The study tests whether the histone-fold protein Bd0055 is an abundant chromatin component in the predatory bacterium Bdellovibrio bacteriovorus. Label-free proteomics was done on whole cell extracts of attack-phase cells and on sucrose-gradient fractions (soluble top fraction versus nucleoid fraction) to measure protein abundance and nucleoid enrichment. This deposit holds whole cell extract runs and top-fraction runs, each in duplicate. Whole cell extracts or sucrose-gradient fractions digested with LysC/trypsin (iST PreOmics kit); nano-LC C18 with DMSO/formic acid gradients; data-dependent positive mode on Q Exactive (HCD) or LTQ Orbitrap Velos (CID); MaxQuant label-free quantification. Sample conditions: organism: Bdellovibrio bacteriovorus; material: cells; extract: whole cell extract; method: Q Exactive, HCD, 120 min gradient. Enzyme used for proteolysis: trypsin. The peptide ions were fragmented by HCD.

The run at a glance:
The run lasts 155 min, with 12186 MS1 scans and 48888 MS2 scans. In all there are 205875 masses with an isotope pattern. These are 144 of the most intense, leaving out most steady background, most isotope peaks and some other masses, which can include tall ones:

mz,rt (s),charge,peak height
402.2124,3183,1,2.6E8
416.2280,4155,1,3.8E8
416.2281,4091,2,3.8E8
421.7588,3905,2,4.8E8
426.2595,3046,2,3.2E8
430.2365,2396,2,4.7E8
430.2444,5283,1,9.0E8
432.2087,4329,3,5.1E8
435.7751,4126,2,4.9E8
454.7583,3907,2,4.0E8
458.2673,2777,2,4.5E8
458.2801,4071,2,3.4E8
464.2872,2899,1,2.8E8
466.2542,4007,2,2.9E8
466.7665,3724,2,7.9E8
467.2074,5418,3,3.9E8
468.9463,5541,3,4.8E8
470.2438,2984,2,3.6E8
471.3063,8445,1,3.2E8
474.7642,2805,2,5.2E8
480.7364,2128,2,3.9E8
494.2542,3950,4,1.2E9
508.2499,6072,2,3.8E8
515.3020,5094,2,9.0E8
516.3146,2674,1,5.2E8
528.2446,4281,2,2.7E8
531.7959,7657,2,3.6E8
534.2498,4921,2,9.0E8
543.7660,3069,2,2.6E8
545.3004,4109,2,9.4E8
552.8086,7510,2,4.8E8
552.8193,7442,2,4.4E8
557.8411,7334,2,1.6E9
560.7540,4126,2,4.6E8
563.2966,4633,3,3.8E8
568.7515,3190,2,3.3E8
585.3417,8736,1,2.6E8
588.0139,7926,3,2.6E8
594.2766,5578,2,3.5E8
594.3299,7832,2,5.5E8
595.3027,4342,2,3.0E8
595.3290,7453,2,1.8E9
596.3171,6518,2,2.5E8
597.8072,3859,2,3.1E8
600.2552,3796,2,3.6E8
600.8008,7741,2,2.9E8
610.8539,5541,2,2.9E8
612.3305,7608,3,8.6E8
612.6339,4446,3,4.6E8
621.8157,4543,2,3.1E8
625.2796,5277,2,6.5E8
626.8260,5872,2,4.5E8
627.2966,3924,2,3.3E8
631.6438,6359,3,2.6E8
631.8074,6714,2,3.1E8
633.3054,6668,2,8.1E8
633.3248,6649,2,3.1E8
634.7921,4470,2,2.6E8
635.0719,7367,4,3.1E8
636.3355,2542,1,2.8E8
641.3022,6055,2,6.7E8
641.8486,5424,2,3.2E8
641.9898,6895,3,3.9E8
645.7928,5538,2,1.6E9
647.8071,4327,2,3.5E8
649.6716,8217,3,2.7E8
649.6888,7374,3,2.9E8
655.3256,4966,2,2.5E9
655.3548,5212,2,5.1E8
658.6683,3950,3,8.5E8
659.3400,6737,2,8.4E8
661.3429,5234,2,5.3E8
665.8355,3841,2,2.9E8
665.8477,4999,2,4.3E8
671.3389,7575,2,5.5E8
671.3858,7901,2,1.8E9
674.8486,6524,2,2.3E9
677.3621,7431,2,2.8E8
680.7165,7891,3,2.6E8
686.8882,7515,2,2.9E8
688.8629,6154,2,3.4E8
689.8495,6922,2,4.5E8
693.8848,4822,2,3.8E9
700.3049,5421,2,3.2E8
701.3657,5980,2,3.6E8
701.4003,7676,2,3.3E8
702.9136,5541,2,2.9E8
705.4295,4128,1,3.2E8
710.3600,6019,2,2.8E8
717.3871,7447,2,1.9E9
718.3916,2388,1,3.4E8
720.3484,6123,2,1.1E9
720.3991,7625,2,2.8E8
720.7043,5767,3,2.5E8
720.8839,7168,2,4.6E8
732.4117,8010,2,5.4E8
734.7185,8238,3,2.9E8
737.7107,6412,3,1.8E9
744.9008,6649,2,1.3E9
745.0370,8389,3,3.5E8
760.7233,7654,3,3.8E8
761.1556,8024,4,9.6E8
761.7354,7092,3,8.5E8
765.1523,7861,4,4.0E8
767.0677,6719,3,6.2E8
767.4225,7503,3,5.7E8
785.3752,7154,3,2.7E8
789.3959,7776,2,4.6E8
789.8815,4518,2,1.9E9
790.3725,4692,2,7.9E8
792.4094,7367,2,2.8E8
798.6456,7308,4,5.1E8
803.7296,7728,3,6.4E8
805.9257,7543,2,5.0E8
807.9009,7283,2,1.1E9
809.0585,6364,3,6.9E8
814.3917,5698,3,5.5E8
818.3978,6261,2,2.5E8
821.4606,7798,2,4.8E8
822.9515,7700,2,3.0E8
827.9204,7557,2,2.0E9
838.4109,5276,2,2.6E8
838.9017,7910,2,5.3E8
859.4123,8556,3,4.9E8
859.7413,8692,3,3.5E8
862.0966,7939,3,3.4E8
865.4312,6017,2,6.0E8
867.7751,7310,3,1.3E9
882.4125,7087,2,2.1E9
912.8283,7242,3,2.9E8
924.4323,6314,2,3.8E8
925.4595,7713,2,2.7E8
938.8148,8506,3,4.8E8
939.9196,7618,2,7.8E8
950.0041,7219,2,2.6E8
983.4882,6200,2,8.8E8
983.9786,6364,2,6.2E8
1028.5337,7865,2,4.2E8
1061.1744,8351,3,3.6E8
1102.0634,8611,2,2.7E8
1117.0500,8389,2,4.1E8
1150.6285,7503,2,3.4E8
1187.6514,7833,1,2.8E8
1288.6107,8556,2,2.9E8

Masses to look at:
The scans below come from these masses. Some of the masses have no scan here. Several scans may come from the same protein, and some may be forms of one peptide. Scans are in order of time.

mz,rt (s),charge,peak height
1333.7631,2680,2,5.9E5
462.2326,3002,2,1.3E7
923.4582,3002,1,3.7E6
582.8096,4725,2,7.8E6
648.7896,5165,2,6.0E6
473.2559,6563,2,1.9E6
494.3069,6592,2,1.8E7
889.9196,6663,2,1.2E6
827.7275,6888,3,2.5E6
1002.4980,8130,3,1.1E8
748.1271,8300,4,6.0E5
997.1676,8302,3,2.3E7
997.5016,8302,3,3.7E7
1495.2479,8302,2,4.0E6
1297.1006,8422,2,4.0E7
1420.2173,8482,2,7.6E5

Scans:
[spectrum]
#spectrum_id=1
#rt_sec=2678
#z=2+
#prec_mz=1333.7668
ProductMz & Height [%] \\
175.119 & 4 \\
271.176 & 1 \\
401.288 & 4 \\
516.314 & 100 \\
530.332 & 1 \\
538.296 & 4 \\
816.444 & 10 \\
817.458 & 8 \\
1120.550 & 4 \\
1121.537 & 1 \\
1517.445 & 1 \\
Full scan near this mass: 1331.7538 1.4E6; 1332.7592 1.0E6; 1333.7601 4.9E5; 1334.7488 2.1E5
Matches: unassigned

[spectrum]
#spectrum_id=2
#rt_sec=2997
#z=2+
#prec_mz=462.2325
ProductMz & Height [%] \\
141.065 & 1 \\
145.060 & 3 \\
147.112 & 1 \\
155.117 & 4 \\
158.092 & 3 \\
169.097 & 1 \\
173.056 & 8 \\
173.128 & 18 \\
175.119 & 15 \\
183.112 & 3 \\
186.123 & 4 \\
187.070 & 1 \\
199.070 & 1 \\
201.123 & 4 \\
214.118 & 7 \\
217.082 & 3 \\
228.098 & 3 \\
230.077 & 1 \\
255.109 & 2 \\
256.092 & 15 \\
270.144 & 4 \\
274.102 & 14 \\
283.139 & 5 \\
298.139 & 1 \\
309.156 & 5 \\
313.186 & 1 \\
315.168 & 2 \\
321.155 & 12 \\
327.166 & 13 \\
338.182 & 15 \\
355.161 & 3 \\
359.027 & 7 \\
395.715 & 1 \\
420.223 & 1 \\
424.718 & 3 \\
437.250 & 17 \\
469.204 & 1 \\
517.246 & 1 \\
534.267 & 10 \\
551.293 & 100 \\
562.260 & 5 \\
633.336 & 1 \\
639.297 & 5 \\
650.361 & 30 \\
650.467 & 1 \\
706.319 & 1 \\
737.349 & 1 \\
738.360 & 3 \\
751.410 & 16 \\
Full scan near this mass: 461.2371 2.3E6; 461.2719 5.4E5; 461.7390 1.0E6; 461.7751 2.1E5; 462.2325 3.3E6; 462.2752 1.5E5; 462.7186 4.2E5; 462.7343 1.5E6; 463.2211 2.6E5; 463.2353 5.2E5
Matches: {"GDTVNVYR": 0.99}
From: Prepilin-type N-terminal cleavage/methylation domain-containing protein (Bd2724, Q6MJP6)
Ion assignments:
mz,ion
145.060,a(2)
158.092,y(1)-NH3
173.056,b(2)
173.128,int TV-CO
175.119,y(1)
183.112,int TV-H2O
186.123,int VN-CO
199.070,int DT-H2O
201.123,int TV
214.118,int VN
217.082,int DT
256.092,b(3)-H2O
274.102,b(3)
313.186,int VNV
315.168,int TVN
321.155,y(2)-NH3
338.182,y(2)
355.161,b(4)-H2O
420.223,y(3)-NH3
424.718,y(7)-H2O^2+
437.250,y(3)
469.204,b(5)-H2O
534.267,y(4)-NH3
551.293,y(4)
633.336,y(5)-NH3
650.361,y(5)
751.410,y(6)

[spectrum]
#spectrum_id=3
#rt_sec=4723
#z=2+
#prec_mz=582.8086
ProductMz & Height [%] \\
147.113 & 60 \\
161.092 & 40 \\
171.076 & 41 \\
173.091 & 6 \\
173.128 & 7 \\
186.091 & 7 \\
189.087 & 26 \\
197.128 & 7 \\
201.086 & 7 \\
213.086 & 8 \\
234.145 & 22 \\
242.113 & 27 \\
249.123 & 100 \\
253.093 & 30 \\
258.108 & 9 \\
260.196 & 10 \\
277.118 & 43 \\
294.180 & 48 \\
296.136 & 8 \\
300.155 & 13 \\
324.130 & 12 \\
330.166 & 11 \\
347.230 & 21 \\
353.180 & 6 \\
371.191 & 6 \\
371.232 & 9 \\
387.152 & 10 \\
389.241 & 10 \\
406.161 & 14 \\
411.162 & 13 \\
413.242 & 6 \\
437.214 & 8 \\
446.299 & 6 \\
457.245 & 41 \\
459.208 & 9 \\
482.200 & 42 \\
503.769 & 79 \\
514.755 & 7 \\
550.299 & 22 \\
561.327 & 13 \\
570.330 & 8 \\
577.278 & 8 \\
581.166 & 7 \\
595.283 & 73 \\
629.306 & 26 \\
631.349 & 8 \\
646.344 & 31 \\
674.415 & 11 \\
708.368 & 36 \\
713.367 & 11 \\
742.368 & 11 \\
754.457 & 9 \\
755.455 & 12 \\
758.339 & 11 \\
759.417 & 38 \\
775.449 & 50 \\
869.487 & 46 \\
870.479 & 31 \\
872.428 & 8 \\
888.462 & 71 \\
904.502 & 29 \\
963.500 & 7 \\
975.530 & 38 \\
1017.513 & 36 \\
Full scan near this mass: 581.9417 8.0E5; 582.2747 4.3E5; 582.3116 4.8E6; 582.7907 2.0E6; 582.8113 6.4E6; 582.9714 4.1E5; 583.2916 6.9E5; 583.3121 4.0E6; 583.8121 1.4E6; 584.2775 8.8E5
Matches: {"SAHDALIYFK": 0.99}
From: Prepilin-type N-terminal cleavage/methylation domain-containing protein (Bd2724, Q6MJP6)
Ion assignments:
mz,ion
147.113,y(1)
294.180,y(2)
296.136,b(3)
300.155,int DAL
324.130,int AHD
411.162,b(4)
413.242,int DALI
437.214,int HDAL
457.245,y(3)
482.200,b(5)
503.769,y(8)^2+
570.330,y(4)
577.278,b(6)-H2O
595.283,b(6)
708.368,b(7)
754.457,y(6)
Further peaks fit a co-eluting peptide: FEEIQEEIK [z=2] - y(2) 260.196, b(2) 277.118, y(3) 389.241, b(3) 406.161, y(5) 646.344, y(7) 888.462, y(8) 1017.513

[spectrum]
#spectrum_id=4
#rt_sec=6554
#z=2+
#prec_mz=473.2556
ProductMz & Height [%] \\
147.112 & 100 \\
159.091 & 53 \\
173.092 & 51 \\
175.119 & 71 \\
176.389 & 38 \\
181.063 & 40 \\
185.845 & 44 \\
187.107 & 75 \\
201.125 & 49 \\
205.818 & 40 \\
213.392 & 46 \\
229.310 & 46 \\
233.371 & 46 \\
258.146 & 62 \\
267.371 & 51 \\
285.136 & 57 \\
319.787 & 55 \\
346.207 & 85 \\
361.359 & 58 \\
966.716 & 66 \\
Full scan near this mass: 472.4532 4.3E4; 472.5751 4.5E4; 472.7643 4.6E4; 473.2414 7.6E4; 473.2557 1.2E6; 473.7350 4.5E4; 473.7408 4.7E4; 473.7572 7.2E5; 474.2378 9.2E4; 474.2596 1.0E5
Matches: unknown

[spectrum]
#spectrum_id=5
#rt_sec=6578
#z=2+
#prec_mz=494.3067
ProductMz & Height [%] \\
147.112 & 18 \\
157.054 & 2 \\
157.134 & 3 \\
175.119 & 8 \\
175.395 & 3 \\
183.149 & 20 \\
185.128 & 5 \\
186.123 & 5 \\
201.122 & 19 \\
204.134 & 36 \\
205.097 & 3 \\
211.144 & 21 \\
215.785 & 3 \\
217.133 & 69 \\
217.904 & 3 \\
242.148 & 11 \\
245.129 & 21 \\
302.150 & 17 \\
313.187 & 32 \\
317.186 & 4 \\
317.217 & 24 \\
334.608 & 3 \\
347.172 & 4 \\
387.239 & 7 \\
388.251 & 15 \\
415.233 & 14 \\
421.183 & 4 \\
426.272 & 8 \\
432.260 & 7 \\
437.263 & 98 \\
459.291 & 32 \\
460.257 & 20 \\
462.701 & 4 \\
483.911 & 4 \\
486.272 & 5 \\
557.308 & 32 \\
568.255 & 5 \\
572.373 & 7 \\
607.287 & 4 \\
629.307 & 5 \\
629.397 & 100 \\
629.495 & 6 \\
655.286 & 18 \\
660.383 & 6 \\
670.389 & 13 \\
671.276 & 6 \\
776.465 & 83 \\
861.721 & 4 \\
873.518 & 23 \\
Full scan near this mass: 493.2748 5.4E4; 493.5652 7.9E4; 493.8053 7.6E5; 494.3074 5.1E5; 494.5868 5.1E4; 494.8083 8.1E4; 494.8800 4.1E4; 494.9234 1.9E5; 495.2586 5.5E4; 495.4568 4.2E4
Matches: not identified

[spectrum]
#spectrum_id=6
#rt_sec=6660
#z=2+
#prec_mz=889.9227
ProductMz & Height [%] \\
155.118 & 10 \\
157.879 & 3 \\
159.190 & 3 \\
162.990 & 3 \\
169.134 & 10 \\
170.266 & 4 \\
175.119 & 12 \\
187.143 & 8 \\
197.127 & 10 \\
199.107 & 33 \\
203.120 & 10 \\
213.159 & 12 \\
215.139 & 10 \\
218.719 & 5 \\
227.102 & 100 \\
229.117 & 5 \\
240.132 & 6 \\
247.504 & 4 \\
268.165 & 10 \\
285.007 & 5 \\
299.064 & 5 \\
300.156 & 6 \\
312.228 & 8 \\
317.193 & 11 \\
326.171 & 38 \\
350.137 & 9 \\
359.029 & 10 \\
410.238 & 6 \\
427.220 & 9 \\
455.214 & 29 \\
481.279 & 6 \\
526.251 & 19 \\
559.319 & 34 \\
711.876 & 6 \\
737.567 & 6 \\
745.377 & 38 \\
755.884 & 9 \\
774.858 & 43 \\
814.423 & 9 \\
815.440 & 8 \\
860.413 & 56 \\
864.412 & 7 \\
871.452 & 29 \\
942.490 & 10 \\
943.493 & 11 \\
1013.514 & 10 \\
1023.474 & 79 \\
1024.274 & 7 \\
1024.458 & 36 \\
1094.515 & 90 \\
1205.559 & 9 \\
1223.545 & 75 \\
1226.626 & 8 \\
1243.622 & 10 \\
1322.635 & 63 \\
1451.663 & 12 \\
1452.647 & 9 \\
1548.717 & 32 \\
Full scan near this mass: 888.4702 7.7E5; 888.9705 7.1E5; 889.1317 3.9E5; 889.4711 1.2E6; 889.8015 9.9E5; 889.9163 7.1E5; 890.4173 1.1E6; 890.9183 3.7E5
Matches: {"VMPEVEAYDADLEAAR": 0.90}
From: Uncharacterized protein (Bd3641, Q6MHB0)
Ion assignments:
mz,ion
175.119,y(1)
199.107,int PE-CO
203.120,a(2)
227.102,int PE
229.117,int EV
300.156,int VEA
317.193,y(3)
326.171,int PEV
350.137,int AYD
455.214,int PEVE
526.251,int PEVEA
559.319,y(5)
745.377,y(7)
774.858,y(14)^2+
860.413,y(8)
1023.474,y(9)
1094.515,y(10)
1223.545,y(11)
1322.635,y(12)
1451.663,y(13)
1548.717,y(14)

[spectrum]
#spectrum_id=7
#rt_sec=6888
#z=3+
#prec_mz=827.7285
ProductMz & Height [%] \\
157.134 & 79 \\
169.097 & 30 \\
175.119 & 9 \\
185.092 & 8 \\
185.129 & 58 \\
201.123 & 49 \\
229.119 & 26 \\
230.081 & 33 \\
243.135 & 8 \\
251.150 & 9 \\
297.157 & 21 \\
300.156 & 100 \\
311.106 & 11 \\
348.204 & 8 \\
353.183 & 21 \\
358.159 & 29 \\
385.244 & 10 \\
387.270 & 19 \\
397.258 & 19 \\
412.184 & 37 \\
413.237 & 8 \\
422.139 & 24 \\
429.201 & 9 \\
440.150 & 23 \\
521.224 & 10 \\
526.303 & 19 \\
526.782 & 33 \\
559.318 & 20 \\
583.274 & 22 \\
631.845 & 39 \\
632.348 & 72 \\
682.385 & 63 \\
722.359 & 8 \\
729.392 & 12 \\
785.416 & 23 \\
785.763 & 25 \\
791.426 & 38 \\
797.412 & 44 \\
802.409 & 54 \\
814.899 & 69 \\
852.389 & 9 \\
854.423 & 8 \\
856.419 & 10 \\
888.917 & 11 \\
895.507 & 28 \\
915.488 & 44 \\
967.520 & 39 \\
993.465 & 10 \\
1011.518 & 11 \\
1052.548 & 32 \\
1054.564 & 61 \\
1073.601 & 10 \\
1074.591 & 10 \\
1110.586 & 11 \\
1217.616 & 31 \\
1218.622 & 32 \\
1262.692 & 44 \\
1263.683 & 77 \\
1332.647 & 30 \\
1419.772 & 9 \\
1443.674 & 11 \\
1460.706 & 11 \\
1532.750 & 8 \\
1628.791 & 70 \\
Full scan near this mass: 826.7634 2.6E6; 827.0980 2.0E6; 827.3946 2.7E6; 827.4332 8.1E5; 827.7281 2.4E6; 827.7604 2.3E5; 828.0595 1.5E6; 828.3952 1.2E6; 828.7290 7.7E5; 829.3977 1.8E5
Matches: no peptide assigned

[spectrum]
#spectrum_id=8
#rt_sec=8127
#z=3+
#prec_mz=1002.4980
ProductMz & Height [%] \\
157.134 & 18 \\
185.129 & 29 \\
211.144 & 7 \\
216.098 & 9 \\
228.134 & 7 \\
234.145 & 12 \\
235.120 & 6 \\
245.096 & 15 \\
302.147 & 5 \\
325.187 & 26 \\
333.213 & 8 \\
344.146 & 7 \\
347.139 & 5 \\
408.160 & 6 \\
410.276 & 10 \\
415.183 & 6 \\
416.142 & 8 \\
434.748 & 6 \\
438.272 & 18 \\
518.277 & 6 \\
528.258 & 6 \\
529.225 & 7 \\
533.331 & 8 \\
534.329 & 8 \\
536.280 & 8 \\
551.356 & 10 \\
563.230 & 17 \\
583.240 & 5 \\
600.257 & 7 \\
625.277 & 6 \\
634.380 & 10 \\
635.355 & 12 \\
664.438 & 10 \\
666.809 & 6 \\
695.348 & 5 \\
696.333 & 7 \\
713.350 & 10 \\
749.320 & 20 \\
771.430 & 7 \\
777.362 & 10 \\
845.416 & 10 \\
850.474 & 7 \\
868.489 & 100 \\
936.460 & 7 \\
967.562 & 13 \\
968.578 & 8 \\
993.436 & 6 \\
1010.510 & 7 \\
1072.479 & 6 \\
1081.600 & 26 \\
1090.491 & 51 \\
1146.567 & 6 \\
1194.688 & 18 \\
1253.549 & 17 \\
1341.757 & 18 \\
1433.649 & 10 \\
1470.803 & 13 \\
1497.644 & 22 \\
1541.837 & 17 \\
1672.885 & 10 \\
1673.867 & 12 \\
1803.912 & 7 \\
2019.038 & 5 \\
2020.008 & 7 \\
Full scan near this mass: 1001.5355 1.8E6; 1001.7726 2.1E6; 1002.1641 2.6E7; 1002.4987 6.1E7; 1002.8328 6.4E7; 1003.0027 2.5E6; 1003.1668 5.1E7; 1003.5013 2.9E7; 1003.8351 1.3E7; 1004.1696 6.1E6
Matches: {"LLPLNIPGFINTTNPM[Oxidation]YPSETIGDEDK": 0.90}
From: Prepilin-type N-terminal cleavage/methylation domain-containing protein (Bd2724, Q6MJP6)
Ion assignments:
mz,ion
245.096,y(4)-NH3^2+
302.147,int PGF
325.187,int PLN
408.160,int PM[Oxidation]Y
415.183,int PSET
438.272,int LPLN
534.329,b(5)-NH3
551.356,b(5)
563.230,y(5)
664.438,b(6)
749.320,y(13)^2+
777.362,y(7)
993.436,y(9)
1072.479,y(10)-H2O
1090.491,y(10)
1253.549,y(11)
1433.649,y(13)-CH4SO
1497.644,y(13)
Further peaks fit a co-eluting peptide: LAIDDNASSVSQMMAEFLNVPHTTVVSK [z=3] - b(2) 185.129, y(2) 234.145, y(3) 333.213, y(5) 533.331, y(6) 634.380, b(7) 713.350, y(7) 771.430, y(8) 868.489, y(9) 967.562, y(10) 1081.600, y(11) 1194.688, y(12) 1341.757, y(13) 1470.803, y(14) 1541.837, y(16) 1803.912

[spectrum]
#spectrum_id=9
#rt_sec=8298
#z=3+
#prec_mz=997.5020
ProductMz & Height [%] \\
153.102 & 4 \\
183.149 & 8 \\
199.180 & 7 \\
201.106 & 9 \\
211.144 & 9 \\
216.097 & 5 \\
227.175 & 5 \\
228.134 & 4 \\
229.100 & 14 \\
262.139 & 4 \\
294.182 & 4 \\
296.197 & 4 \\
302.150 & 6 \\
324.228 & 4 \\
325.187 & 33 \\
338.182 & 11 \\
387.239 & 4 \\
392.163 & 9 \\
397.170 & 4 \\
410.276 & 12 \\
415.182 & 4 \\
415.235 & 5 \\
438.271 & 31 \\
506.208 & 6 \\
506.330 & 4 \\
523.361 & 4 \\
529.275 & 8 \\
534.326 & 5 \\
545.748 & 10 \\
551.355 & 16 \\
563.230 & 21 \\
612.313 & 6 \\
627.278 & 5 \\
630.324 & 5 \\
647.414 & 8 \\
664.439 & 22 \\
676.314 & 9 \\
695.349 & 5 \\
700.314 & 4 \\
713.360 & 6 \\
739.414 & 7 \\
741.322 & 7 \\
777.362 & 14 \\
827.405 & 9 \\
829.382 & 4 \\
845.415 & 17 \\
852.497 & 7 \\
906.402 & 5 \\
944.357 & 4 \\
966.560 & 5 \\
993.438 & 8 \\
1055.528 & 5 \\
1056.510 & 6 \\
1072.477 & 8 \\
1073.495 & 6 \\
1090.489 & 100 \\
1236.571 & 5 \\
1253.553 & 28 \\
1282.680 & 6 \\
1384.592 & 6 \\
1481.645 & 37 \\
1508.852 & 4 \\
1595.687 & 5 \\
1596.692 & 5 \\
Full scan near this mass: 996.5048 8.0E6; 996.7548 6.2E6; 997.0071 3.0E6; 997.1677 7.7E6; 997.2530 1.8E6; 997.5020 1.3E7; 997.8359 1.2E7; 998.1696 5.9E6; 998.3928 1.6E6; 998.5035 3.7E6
Matches: {"LLPLNIPGFINTTNPMYPSETIGDEDK with an M+1 precursor": 0.98}
From: Prepilin-type N-terminal cleavage/methylation domain-containing protein (Bd2724, Q6MJP6)
Ion assignments:
mz,ion
183.149,int LP-CO
199.180,a(2)
201.106,int PM-CO
211.144,int LP
216.097,int NT
227.175,b(2)
228.134,int LN
229.100,int PM
262.139,y(2)
302.150,int PGF
324.228,b(3)
325.187,int PLN
392.163,int PMY
415.182,int PSET
415.235,int IPGF
438.271,int LPLN
506.208,y(4)
523.361,a(5)
529.275,int PGFIN
534.326,b(5)-NH3
545.748,y(10)^2+
551.355,b(5)
563.230,y(5)
627.278,y(11)^2+
630.324,int PGFINT
647.414,b(6)-NH3
664.439,b(6)
676.314,y(6)
741.322,y(13)^2+
777.362,y(7)
906.402,y(8)
993.438,y(9)
1072.477,y(10)-H2O
1090.489,y(10)
1253.553,y(11)
1384.592,y(12)
1481.645,y(13)
1508.852,b(14)
1595.687,y(14)
1596.692,y(14) M+1

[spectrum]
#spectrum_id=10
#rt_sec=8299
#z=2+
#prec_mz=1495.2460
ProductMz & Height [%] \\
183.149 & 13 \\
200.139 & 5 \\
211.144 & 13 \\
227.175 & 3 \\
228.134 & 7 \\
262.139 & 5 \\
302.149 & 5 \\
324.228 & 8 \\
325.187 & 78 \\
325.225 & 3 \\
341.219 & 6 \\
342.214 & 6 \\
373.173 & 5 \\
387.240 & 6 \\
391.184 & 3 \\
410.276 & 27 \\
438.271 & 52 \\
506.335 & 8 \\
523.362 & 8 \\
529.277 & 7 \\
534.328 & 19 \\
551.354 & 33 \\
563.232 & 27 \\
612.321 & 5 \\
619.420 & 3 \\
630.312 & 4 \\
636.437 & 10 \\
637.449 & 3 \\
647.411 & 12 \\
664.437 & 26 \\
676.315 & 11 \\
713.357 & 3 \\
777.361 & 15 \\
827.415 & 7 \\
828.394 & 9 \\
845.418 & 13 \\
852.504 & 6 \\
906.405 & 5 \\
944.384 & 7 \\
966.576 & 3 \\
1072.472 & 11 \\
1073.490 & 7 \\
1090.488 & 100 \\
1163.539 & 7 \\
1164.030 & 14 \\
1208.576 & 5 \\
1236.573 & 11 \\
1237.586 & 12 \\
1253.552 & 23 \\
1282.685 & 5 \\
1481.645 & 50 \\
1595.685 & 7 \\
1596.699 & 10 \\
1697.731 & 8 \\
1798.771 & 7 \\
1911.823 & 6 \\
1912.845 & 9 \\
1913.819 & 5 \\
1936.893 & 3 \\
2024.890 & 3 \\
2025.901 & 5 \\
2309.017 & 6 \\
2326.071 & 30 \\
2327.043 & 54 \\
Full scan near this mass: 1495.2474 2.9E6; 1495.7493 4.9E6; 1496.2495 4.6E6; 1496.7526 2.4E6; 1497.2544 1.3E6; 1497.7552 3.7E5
Against scan 8, the neutral mass is about 15.99 Da lighter. Shared peaks include that scan's b(5), b(6), y(5), y(7), y(10) and y(11). Shifted by that mass: scan 8's y(13) to 1481.645.
Matches: {"LLPLNIPGFINTTNPMYPSETIGDEDK": 0.99}
From: Prepilin-type N-terminal cleavage/methylation domain-containing protein (Bd2724, Q6MJP6)
Ion assignments:
mz,ion
183.149,int LP-CO
200.139,int LN-CO
211.144,int LP
227.175,b(2)
228.134,int LN
262.139,y(2)
302.149,int PGF
324.228,b(3)
325.187,int PLN
341.219,int LNI
373.173,y(3)-H2O
391.184,y(3)
438.271,int LPLN
523.362,a(5)
529.277,int PGFIN
534.328,b(5)-NH3
551.354,b(5)
563.232,y(5)
647.411,b(6)-NH3
664.437,b(6)
676.315,y(6)
777.361,y(7)
906.405,y(8)
1072.472,y(10)-H2O
1090.488,y(10)
1163.539,y(21)^2+
1164.030,y(21)^2+ M+1
1253.552,y(11)
1481.645,y(13)
1595.685,y(14)
1596.699,y(14) M+1
1911.823,y(17)
2024.890,y(18)
2025.901,y(18) M+1
2309.017,y(21)-NH3
2326.071,y(21)

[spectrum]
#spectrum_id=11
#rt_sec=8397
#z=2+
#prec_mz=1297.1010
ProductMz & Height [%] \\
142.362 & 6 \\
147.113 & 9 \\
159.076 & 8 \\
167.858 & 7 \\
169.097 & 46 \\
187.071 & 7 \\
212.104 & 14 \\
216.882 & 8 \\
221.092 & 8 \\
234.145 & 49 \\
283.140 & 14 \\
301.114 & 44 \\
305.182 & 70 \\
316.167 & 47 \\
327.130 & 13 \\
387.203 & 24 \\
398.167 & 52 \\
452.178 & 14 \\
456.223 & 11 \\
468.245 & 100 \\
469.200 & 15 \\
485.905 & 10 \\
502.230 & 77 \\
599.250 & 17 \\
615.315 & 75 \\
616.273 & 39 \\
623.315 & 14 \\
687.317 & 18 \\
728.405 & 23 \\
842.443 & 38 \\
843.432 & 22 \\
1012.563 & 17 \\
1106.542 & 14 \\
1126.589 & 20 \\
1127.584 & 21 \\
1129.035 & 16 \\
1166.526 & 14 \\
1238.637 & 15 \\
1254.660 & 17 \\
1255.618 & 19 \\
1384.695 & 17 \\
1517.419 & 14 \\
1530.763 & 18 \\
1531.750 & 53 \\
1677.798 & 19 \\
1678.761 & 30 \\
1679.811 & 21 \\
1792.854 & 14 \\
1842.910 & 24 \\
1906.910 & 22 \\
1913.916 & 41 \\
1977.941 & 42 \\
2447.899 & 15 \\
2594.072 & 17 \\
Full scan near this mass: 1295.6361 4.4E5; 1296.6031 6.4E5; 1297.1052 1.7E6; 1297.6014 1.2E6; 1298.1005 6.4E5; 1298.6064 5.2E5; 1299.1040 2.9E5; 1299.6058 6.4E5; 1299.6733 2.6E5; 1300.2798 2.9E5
Matches: not identified

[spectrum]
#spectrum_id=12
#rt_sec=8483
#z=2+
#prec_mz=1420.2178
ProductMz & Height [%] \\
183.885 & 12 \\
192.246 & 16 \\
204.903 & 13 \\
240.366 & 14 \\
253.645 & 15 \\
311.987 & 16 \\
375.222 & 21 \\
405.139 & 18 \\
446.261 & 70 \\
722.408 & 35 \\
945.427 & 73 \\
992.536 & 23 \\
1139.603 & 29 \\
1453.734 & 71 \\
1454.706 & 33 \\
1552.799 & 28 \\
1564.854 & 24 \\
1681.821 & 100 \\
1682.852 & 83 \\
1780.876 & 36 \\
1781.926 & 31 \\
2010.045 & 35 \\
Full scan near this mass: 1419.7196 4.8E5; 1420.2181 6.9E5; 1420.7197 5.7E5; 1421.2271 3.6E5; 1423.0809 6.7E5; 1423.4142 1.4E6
Matches: no peptide assigned

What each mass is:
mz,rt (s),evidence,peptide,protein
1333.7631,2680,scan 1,unassigned,-
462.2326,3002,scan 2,GDTVNVYR,Prepilin-type N-terminal cleavage/methylation domain-containing protein (Q6MJP6)
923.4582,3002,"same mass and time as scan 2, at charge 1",GDTVNVYR,Prepilin-type N-terminal cleavage/methylation domain-containing protein (Q6MJP6)
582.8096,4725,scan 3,SAHDALIYFK,Prepilin-type N-terminal cleavage/methylation domain-containing protein (Q6MJP6)
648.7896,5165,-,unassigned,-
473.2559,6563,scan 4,unassigned,-
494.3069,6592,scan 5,unassigned,-
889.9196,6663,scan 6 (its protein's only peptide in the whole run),VMPEVEAYDADLEAAR,Uncharacterized protein (Q6MHB0) (rests on one peptide)
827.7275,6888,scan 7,unassigned,-
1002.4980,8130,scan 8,LLPLNIPGFINTTNPM[Oxidation]YPSETIGDEDK,Prepilin-type N-terminal cleavage/methylation domain-containing protein (Q6MJP6)
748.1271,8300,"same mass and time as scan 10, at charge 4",LLPLNIPGFINTTNPMYPSETIGDEDK,Prepilin-type N-terminal cleavage/methylation domain-containing protein (Q6MJP6)
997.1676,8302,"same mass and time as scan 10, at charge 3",LLPLNIPGFINTTNPMYPSETIGDEDK,Prepilin-type N-terminal cleavage/methylation domain-containing protein (Q6MJP6)
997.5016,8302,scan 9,LLPLNIPGFINTTNPMYPSETIGDEDK with an M+1 precursor,Prepilin-type N-terminal cleavage/methylation domain-containing protein (Q6MJP6)
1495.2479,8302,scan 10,LLPLNIPGFINTTNPMYPSETIGDEDK,Prepilin-type N-terminal cleavage/methylation domain-containing protein (Q6MJP6)
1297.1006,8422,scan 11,unassigned,-
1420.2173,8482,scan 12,unassigned,-

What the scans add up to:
- Scans 2, 3, 8, 9 and 10: 3 peptides of Prepilin-type N-terminal cleavage/methylation domain-containing protein (Bd2724, Q6MJP6). These scans cover residues 216-242, 275-282 and 309-318 of its 325 residues.